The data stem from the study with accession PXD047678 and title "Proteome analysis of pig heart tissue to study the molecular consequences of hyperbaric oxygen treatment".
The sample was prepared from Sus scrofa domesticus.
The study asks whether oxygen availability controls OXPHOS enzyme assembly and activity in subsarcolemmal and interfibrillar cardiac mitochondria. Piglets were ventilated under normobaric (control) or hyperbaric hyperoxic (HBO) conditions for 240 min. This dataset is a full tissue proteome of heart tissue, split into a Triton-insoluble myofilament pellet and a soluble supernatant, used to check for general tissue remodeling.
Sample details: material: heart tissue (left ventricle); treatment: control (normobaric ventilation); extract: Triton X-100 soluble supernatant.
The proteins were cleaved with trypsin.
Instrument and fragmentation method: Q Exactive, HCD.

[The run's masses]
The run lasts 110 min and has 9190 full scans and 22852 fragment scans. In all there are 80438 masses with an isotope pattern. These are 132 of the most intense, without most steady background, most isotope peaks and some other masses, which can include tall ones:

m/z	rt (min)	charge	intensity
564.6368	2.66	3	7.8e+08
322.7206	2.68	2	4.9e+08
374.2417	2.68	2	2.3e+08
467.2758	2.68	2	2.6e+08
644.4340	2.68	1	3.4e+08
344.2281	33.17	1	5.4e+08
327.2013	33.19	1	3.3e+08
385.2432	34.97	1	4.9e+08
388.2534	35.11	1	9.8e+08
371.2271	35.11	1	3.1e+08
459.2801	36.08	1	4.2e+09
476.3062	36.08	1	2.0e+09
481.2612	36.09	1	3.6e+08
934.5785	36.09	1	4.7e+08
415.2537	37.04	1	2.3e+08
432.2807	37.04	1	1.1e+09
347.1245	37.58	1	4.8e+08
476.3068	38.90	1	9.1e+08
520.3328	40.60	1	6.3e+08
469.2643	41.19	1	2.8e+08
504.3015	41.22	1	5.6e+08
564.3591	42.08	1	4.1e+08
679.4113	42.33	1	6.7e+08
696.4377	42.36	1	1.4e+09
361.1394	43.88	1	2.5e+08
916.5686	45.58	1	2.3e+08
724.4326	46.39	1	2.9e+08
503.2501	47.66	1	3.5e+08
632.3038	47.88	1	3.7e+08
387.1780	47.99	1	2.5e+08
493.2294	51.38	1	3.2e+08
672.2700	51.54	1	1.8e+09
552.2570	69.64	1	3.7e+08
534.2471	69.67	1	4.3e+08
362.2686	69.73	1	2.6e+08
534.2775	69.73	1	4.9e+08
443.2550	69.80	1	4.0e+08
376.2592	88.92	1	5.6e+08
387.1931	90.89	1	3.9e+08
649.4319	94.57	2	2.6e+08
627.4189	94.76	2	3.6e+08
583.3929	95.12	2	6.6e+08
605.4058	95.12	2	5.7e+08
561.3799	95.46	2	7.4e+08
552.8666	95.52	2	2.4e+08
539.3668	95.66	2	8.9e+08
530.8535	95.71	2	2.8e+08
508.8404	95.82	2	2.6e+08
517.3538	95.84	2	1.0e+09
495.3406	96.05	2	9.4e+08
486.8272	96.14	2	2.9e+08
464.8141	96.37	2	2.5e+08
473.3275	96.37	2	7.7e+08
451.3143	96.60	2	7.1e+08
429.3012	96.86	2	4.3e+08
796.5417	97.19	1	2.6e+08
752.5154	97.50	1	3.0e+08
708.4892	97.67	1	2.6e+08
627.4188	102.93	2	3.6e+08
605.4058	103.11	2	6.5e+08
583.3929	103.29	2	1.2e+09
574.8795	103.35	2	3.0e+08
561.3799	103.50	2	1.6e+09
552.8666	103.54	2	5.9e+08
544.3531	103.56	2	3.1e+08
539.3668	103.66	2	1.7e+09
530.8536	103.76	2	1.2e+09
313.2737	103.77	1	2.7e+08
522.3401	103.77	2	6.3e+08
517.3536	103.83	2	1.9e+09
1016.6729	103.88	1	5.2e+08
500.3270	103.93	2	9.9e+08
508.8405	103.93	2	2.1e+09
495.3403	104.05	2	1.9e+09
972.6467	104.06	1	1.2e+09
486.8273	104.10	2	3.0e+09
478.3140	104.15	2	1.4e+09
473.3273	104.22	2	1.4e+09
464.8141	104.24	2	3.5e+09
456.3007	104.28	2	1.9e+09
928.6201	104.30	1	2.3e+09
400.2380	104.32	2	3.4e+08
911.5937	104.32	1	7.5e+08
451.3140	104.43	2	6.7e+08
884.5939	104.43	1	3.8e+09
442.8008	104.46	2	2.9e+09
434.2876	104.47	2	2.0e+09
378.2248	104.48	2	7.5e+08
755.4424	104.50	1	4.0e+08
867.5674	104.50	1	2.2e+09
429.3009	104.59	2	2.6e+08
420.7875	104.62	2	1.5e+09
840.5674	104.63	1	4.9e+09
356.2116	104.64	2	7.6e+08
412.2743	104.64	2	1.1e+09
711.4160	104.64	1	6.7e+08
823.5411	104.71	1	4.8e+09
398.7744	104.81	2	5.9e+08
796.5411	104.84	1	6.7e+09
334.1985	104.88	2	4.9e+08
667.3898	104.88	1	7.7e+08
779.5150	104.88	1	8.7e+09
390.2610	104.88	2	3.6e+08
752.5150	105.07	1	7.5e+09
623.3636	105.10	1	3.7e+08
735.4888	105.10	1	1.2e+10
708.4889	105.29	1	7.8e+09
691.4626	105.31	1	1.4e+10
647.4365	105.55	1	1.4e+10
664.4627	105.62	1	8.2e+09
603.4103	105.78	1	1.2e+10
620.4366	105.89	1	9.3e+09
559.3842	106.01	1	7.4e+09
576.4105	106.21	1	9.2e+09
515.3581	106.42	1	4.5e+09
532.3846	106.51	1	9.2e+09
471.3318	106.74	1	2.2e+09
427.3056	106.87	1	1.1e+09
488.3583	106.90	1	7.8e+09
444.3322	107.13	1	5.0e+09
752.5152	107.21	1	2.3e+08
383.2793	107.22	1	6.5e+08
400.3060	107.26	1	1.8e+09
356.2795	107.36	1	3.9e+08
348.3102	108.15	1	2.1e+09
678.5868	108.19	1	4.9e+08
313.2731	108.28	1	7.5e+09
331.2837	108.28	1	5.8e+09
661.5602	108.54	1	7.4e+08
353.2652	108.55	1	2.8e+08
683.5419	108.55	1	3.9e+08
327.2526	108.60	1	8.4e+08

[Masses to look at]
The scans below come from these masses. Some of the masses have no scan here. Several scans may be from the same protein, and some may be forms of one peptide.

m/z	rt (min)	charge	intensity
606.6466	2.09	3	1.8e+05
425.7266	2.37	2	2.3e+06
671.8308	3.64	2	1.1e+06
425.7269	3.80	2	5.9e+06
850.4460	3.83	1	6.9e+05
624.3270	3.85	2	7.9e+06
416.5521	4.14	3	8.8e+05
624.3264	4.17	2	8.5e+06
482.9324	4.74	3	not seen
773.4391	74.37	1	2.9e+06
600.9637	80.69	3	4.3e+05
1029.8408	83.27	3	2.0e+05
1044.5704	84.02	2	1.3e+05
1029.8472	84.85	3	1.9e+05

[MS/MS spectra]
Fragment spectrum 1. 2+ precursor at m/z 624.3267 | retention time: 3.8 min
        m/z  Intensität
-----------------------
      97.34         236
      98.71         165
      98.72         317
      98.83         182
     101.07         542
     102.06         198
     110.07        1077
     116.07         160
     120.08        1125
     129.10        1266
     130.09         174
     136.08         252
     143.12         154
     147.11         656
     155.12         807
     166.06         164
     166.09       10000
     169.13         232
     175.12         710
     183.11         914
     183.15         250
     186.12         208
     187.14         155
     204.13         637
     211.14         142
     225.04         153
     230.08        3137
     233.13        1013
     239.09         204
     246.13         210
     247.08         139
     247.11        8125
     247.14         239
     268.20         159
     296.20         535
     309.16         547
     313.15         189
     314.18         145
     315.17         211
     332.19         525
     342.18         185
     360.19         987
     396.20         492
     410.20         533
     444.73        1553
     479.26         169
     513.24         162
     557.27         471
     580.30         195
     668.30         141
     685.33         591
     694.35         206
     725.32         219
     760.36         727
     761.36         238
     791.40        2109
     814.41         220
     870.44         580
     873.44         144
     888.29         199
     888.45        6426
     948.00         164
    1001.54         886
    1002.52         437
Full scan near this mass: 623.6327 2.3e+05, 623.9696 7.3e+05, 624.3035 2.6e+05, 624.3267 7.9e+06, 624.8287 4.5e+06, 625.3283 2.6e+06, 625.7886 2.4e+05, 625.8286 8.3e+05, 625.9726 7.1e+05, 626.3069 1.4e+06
Putative peptide: VM(ox)LPPNTFQGK
Probability: 99%
Competing matches: none in contention
Source protein: 2,4-dienoyl-CoA reductase [(3E)-enoyl-CoA-producing], mitochondrial (DECR1, A0A4X1UDE2)
Annotated peaks:
m/z 101.07: imm Q
m/z 120.08: imm F
m/z 129.10: y1-H2O
m/z 130.09: y1-NH3
m/z 147.11: y1
m/z 183.11: b2-CH4SO
m/z 183.15: int. LP-CO
m/z 186.12: y2-H2O
m/z 204.13: y2
m/z 211.14: int. LP
m/z 247.11: b2
m/z 296.20: b3-CH4SO
m/z 309.16: int. PPN
m/z 313.15: int. PNT
m/z 314.18: y3-H2O
m/z 315.17: y3-NH3
m/z 332.19: y3
m/z 342.18: b3-H2O
m/z 360.19: b3
m/z 396.20: y7 2+
m/z 410.20: int. PPNT
m/z 444.73: y8 2+
m/z 479.26: y4
m/z 557.27: int. PPNTF
m/z 580.30: y5
m/z 685.33: int. PPNTFQ
m/z 694.35: y6
m/z 791.40: y7
m/z 888.45: y8
m/z 1001.54: y9

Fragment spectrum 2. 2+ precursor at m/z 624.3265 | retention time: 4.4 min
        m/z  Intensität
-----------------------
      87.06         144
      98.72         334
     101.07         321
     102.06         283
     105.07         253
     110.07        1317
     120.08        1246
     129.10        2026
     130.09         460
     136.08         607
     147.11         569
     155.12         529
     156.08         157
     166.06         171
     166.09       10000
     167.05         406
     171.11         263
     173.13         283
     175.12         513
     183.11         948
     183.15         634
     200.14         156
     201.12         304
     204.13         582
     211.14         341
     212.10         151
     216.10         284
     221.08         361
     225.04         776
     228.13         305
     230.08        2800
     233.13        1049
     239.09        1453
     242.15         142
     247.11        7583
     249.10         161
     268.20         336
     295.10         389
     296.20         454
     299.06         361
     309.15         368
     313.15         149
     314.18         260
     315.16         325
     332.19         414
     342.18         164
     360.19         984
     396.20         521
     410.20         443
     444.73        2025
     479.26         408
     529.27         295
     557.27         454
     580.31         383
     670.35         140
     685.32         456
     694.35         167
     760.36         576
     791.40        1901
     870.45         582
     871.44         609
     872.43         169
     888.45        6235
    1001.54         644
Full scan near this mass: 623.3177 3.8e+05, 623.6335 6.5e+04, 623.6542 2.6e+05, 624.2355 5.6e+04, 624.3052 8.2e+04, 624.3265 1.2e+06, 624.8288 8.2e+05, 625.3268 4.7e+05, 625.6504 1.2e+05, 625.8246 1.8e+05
Same precursor as scan 1. Recurring here: scan 1's y4, y5, y6, y7, y7 2+, y8, y8 2+ and y9.
Putative peptide: VM(ox)LPPNTFQGK
Probability: 99%
Competing matches: none in contention
Source protein: 2,4-dienoyl-CoA reductase [(3E)-enoyl-CoA-producing], mitochondrial (DECR1, A0A4X1UDE2)
Annotated peaks:
m/z 87.06: imm N
m/z 101.07: imm Q
m/z 120.08: imm F
m/z 129.10: y1-H2O
m/z 130.09: y1-NH3
m/z 147.11: y1
m/z 183.11: b2-CH4SO
m/z 183.15: int. LP-CO
m/z 204.13: y2
m/z 211.14: int. LP
m/z 212.10: int. PN
m/z 216.10: int. NT
m/z 247.11: b2
m/z 296.20: b3-CH4SO
m/z 309.15: int. PPN
m/z 313.15: int. PNT
m/z 314.18: y3-H2O
m/z 315.16: y3-NH3
m/z 332.19: y3
m/z 342.18: b3-H2O
m/z 360.19: b3
m/z 396.20: y7 2+
m/z 410.20: int. PPNT
m/z 444.73: y8 2+
m/z 479.26: y4
m/z 557.27: int. PPNTF
m/z 580.31: y5
m/z 685.32: int. PPNTFQ
m/z 694.35: y6
m/z 791.40: y7
m/z 870.45: y8-H2O
m/z 888.45: y8
m/z 1001.54: y9

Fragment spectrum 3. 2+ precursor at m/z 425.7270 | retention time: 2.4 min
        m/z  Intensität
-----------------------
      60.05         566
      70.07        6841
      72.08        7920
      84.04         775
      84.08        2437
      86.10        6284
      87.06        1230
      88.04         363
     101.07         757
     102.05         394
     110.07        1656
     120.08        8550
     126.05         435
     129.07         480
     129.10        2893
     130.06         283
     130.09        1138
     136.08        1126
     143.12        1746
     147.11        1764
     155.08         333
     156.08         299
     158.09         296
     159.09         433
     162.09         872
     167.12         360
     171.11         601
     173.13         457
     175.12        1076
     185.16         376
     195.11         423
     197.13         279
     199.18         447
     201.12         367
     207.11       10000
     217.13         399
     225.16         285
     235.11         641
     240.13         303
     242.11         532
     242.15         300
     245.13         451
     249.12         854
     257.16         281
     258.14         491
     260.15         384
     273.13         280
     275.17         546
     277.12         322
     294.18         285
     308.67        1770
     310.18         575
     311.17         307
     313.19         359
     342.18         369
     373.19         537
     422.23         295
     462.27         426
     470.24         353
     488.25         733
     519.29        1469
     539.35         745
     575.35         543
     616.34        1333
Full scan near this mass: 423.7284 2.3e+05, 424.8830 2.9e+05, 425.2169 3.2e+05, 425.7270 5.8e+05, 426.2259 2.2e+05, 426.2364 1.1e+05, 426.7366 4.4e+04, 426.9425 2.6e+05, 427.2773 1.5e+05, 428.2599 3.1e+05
Putative peptide: SFPPFQK
Probability: 95%
Competing matches: none in contention
Source protein: 2,4-dienoyl-CoA reductase [(3E)-enoyl-CoA-producing], mitochondrial (DECR1, A0A4X1UDE2)
Annotated peaks:
m/z 60.05: a1
m/z 70.07: imm P
m/z 84.04: imm Q-NH3
m/z 84.08: imm K-NH3
m/z 101.07: imm Q
m/z 120.08: imm F
m/z 129.10: y1-H2O
m/z 130.09: y1-NH3
m/z 147.11: y1
m/z 167.12: int. PP-CO
m/z 195.11: int. PP
m/z 207.11: a2
m/z 217.13: int. FP-CO
m/z 235.11: b2
m/z 245.13: int. FP
m/z 257.16: y2-H2O
m/z 258.14: y2-NH3
m/z 260.15: y4 2+
m/z 275.17: y2
m/z 308.67: y5 2+
m/z 342.18: int. FPP
m/z 373.19: int. PFQ
m/z 422.23: y3
m/z 470.24: int. PPFQ
m/z 519.29: y4
m/z 616.34: y5

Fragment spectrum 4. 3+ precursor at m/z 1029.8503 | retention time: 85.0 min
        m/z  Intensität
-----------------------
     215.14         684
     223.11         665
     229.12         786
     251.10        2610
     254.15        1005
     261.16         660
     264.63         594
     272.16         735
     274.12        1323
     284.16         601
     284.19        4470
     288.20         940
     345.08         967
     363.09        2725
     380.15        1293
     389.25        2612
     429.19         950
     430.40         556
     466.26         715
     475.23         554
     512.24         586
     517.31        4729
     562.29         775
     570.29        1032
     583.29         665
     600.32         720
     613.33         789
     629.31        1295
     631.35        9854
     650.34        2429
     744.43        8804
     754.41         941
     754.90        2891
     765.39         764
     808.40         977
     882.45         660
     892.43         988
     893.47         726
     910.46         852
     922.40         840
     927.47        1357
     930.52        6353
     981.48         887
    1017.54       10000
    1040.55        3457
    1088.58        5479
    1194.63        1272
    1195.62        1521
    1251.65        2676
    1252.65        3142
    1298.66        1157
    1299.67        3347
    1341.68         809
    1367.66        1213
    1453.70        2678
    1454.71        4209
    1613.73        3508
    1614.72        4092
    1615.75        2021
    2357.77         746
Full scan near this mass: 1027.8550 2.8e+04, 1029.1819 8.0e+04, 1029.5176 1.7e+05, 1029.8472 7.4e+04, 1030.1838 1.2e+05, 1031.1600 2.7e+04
Putative peptide: LGTVEELANLATFLC(cam)SDYASWINGATIR as its M+2 isotope
Probability: 99%
Competing matches: none in contention
Source protein: 2,4-dienoyl-CoA reductase [(3E)-enoyl-CoA-producing], mitochondrial (DECR1, A0A4X1UDE2)
Annotated peaks:
m/z 215.14: int. TI
m/z 229.12: int. VE
m/z 254.15: b3-H2O
m/z 261.16: int. FL
m/z 272.16: b3
m/z 274.12: int. LC(cam)
m/z 288.20: y2
m/z 345.08: int. C(cam)SD-H2O
m/z 363.09: int. C(cam)SD
m/z 389.25: y3
m/z 517.31: y5
m/z 629.31: b6
m/z 631.35: y6
m/z 744.43: y7
m/z 910.46: b9-NH3
m/z 927.47: b9
m/z 930.52: y8
m/z 1017.54: y9
m/z 1040.55: b10
m/z 1088.58: y10
m/z 1194.63: b12-H2O
m/z 1195.62: b12-NH3
m/z 1251.65: y11
m/z 1252.65: y11 iso1
m/z 1341.68: b13-H2O
m/z 1453.70: y13
m/z 1454.71: y13 iso1
m/z 1613.73: y14
m/z 1614.72: y14 iso1

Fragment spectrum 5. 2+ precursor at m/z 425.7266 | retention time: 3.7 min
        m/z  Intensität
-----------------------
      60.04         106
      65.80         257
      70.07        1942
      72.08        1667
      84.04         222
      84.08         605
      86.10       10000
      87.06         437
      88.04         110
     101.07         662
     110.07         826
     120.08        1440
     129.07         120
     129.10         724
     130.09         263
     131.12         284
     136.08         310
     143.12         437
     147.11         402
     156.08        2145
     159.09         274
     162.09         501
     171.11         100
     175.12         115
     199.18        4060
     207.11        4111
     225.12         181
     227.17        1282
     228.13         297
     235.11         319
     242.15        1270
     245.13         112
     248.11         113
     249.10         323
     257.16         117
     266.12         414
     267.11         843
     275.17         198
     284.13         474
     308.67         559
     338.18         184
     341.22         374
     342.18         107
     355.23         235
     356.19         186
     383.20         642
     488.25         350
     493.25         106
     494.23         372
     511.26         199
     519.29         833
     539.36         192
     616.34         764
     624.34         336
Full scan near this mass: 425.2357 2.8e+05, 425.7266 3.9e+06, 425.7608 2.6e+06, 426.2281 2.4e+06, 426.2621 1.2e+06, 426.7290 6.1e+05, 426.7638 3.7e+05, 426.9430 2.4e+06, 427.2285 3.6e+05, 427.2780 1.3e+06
Same precursor as scan 3. The peaks in common include scan 3's b2, y1, y2, y4, y5 and y5 2+.
Putative peptide: SFPPFQK
Probability: 90%
Competing matches: none in contention
Source protein: 2,4-dienoyl-CoA reductase [(3E)-enoyl-CoA-producing], mitochondrial (DECR1, A0A4X1UDE2)
Annotated peaks:
m/z 60.04: a1
m/z 70.07: imm P
m/z 84.04: imm Q-NH3
m/z 84.08: imm K-NH3
m/z 101.07: imm Q
m/z 120.08: imm F
m/z 129.10: y1-H2O
m/z 130.09: y1-NH3
m/z 147.11: y1
m/z 207.11: a2
m/z 235.11: b2
m/z 257.16: y2-H2O
m/z 275.17: y2
m/z 308.67: y5 2+
m/z 342.18: int. FPP
m/z 519.29: y4
m/z 616.34: y5

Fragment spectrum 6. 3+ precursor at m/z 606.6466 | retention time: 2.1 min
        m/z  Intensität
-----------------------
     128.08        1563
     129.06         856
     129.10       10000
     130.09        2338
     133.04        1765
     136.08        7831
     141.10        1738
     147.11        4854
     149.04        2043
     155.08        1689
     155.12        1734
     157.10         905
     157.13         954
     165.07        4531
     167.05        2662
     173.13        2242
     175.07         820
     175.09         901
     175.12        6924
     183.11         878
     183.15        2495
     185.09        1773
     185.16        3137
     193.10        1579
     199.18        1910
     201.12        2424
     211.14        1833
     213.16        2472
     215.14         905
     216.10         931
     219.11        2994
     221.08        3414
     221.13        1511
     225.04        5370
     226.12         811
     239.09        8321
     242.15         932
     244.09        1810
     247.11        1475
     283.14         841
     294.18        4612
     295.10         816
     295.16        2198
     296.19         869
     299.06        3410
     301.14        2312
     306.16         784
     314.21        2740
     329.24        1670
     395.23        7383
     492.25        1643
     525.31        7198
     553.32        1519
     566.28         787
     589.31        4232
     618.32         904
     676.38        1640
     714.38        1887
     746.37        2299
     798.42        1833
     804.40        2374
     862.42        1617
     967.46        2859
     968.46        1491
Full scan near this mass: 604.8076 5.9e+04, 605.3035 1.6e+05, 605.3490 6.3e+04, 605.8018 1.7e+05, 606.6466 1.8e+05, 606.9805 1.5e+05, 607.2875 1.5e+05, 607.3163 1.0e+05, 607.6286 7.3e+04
Putative peptide: SSSINKEPIC(cam)LPGIM(ox)R
Probability: 85%
Competing matches: something else [15%]
Source protein: LIM domain 7 (LMO7, A0A8D1NKD2)
Annotated peaks:
m/z 133.04: imm C(cam)
m/z 175.07: b2
m/z 175.12: y1
m/z 244.09: b3-H2O
m/z 295.16: y5 2+
m/z 525.31: y5-CH4SO
m/z 589.31: y5
m/z 746.37: b7
m/z 798.42: y7-CH4SO
m/z 862.42: y7

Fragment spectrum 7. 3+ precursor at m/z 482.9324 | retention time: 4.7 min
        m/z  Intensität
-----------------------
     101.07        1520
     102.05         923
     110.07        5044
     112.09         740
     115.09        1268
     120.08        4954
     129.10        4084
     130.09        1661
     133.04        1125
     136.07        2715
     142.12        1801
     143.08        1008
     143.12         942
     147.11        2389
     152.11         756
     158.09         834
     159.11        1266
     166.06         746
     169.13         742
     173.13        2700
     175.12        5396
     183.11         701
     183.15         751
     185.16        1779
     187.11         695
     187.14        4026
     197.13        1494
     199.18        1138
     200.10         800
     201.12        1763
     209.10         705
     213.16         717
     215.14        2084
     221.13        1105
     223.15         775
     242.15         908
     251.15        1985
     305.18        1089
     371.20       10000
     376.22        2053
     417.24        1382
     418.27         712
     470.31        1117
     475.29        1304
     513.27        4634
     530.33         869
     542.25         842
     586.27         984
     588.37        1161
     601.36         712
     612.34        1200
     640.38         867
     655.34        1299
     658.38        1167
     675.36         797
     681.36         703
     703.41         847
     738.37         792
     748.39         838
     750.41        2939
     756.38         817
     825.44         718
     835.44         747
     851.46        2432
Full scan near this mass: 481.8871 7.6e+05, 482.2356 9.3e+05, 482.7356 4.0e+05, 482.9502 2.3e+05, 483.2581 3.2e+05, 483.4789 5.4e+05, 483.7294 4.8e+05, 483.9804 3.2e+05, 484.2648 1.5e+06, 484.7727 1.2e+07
Putative peptide: RLGGEVSC(cam)LVAGTK
Probability: 90%
Competing matches: none in contention
Source protein: Electron transfer flavoprotein subunit alpha (A0A480V4D8)
Annotated peaks:
m/z 102.05: imm E
m/z 112.09: imm R-NH3
m/z 129.10: y1-H2O
m/z 130.09: y1-NH3
m/z 133.04: imm C(cam)
m/z 147.11: y1
m/z 305.18: y3
m/z 376.22: y4
m/z 475.29: y5
m/z 513.27: b5
m/z 588.37: y6
m/z 612.34: b6
m/z 681.36: b7-H2O
m/z 748.39: y7
m/z 835.44: y8

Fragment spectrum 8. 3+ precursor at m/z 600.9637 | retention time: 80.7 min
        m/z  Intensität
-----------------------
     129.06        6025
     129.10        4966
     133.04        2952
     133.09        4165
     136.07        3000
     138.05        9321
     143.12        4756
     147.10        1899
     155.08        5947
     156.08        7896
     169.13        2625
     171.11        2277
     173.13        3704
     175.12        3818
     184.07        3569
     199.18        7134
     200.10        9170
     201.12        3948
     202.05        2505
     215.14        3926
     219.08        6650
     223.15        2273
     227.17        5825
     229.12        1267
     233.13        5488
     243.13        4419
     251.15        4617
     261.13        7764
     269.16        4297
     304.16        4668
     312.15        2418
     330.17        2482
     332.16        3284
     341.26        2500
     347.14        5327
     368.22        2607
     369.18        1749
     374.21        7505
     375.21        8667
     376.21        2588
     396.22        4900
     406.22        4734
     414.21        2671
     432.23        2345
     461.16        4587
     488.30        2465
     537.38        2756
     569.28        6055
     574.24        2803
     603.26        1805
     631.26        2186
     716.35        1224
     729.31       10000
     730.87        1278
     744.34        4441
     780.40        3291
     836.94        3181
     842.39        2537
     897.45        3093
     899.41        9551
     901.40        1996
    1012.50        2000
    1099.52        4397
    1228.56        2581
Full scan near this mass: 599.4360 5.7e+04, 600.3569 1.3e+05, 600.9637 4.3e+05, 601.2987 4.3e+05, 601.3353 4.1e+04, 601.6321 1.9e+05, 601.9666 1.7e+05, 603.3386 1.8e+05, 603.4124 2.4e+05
Putative peptide: GAAM(ox)IIESLGLC(cam)YHLH
Probability: 99%
Competing matches: none in contention
Source protein: LIM domain 7 (LMO7, A0A8D1NKD2)
Annotated peaks:
m/z 129.06: b2
m/z 133.04: imm C(cam)
m/z 136.07: imm Y
m/z 156.08: y1
m/z 200.10: b3
m/z 251.15: y2-H2O
m/z 269.16: y2
m/z 312.15: int. IES-H2O
m/z 330.17: int. IES
m/z 332.16: int. AM(ox)I
m/z 347.14: b4
m/z 374.21: int. M(ox)II
m/z 396.22: b5-CH4SO
m/z 406.22: y3
m/z 414.21: int. YHL
m/z 461.16: int. C(cam)YH
m/z 569.28: y4
m/z 574.24: int. LC(cam)YH
m/z 729.31: y5
m/z 842.39: y6
m/z 899.41: y7
m/z 1012.50: y8
m/z 1099.52: y9
m/z 1228.56: y10

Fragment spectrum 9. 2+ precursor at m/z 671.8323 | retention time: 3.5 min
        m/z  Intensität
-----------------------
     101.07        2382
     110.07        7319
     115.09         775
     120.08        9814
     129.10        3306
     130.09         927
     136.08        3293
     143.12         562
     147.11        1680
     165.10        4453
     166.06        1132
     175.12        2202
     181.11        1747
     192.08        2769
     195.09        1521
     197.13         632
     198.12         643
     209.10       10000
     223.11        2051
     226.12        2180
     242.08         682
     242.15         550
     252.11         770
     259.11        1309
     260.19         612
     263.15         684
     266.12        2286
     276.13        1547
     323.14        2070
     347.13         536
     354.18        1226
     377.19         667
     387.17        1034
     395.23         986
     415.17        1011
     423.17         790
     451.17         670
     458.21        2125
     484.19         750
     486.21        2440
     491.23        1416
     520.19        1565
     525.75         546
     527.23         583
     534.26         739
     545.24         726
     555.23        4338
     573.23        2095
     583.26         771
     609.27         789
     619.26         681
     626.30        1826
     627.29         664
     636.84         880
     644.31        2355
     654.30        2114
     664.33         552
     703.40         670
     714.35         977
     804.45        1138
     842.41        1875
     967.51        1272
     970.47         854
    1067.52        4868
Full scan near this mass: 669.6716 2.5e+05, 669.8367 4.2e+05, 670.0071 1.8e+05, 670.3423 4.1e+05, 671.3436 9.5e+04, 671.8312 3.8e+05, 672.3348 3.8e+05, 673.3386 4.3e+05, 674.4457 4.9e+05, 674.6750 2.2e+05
Putative peptide: FQPQQFQYTR
Probability: 99%
Competing matches: none in contention
Source protein: Phytanoyl-CoA dioxygenase, peroxisomal (PHYH, A0A8D1SSJ3)
Annotated peaks:
m/z 101.07: imm Q
m/z 120.08: imm F
m/z 136.08: imm Y
m/z 175.12: y1
m/z 259.11: b2-NH3
m/z 276.13: b2
m/z 354.18: int. QPQ
m/z 525.75: y8-NH3 2+
m/z 534.26: y8 2+
m/z 714.35: y5
m/z 842.41: y6
m/z 970.47: y7
m/z 1067.52: y8

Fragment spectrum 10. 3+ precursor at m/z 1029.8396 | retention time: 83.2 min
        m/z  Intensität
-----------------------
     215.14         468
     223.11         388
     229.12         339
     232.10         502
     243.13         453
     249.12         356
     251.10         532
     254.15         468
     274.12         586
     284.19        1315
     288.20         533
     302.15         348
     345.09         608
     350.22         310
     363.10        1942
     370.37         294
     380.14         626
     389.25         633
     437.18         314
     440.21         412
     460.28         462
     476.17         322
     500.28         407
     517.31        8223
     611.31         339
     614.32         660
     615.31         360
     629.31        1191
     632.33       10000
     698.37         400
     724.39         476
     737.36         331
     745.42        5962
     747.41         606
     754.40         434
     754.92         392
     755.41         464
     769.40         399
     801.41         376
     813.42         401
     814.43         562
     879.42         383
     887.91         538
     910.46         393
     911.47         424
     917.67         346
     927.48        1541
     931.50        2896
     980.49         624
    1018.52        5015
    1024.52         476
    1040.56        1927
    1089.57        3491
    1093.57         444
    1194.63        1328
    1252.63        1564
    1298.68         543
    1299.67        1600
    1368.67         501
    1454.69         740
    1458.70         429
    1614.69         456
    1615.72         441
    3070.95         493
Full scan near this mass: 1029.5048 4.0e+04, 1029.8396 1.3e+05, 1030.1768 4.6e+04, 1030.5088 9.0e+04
Putative peptide: LGTVEELANLATFLC(cam)SDYASWIN(deam)GATIR as its M+1 isotope
Probability: 90%
Competing matches: none in contention
Source protein: 2,4-dienoyl-CoA reductase [(3E)-enoyl-CoA-producing], mitochondrial (DECR1, A0A4X1UDE2)
Annotated peaks:
m/z 215.14: int. TI
m/z 229.12: int. VE
m/z 243.13: int. EL
m/z 249.12: int. TF
m/z 254.15: b3-H2O
m/z 274.12: int. LC(cam)
m/z 288.20: y2
m/z 345.09: int. C(cam)SD-H2O
m/z 363.10: int. C(cam)SD
m/z 389.25: y3
m/z 460.28: y4
m/z 517.31: y5
m/z 614.32: y6-H2O
m/z 615.31: y6-NH3
m/z 629.31: b6
m/z 632.33: y6
m/z 724.39: b7-H2O
m/z 745.42: y7
m/z 813.42: b8
m/z 814.43: b8 iso1
m/z 910.46: b9-NH3
m/z 927.48: b9
m/z 931.50: y8
m/z 1018.52: y9
m/z 1040.56: b10
m/z 1089.57: y10
m/z 1093.57: b11-H2O
m/z 1194.63: b12-H2O
m/z 1252.63: y11
m/z 1454.69: y13
m/z 1458.70: y26 2+

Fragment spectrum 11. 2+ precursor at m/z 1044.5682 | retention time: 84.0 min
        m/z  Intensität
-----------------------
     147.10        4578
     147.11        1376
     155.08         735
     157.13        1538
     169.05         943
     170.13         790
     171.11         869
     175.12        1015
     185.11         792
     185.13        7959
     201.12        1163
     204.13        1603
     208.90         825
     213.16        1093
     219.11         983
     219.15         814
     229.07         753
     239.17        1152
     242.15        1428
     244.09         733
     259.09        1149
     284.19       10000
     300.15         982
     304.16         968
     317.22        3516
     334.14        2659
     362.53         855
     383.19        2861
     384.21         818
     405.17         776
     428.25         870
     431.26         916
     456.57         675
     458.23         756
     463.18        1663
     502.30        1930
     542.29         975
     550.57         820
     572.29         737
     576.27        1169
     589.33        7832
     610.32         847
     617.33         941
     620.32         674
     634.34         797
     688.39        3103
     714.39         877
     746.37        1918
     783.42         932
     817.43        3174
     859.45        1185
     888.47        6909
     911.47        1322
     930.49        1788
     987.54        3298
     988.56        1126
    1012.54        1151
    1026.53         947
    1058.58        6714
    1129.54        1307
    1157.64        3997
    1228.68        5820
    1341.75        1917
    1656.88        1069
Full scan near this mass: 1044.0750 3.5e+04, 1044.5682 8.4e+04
Putative peptide: ALVFGEELAVAVAEVSGQLGK as its M+1 isotope
Probability: 99%
Competing matches: none in contention
Source protein: Arachidonate--CoA ligase (A0A8D1UR84)
Annotated peaks:
m/z 147.11: y1
m/z 157.13: a2
m/z 171.11: int. AV
m/z 185.13: b2
m/z 204.13: y2
m/z 213.16: int. LV
m/z 242.15: int. QL
m/z 259.09: int. EE
m/z 300.15: int. VAE
m/z 304.16: int. VFG
m/z 317.22: y3
m/z 334.14: int. FGE
m/z 428.25: y4-NH3
m/z 431.26: b4
m/z 463.18: int. FGEE
m/z 502.30: y5
m/z 589.33: y6
m/z 617.33: b6
m/z 688.39: y7
m/z 746.37: b7
m/z 817.43: y8
m/z 859.45: b8
m/z 888.47: y9
m/z 930.49: b9
m/z 987.54: y10
m/z 1058.58: y11
m/z 1157.64: y12
m/z 1228.68: y13
m/z 1341.75: y14
m/z 1656.88: y17

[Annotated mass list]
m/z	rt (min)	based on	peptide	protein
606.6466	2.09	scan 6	SSSINKEPIC(cam)LPGIM(ox)R	LMO7
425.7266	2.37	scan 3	SFPPFQK	DECR1
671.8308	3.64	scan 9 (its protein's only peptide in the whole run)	FQPQQFQYTR	PHYH (rests on one peptide)
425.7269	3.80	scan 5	SFPPFQK	DECR1
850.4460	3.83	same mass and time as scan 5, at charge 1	SFPPFQK	DECR1
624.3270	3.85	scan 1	VM(ox)LPPNTFQGK	DECR1
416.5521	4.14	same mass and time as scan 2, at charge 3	VM(ox)LPPNTFQGK	DECR1
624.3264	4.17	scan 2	VM(ox)LPPNTFQGK	DECR1
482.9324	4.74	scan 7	RLGGEVSC(cam)LVAGTK	Electron transfer flavoprotein subunit alpha (A0A480V4D8)
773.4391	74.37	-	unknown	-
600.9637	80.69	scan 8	GAAM(ox)IIESLGLC(cam)YHLH	LMO7
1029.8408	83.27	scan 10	LGTVEELANLATFLC(cam)SDYASWIN(deam)GATIR as its M+1 isotope	DECR1
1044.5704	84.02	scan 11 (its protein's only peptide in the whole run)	ALVFGEELAVAVAEVSGQLGK as its M+1 isotope	Arachidonate--CoA ligase (A0A8D1UR84) (rests on one peptide)
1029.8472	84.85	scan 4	LGTVEELANLATFLC(cam)SDYASWINGATIR as its M+2 isotope	DECR1

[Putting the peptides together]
- Scans 1, 2, 3, 4, 5 and 10: 3 peptides of 2,4-dienoyl-CoA reductase [(3E)-enoyl-CoA-producing], mitochondrial (DECR1, A0A4X1UDE2). These scans cover residues 67-84 and 295-322 of its 359 residues.
- Scans 6 and 8: 2 peptides of LIM domain 7 (LMO7, A0A8D1NKD2). These scans cover residues 1438-1453 and 1565-1580 of its 1624 residues.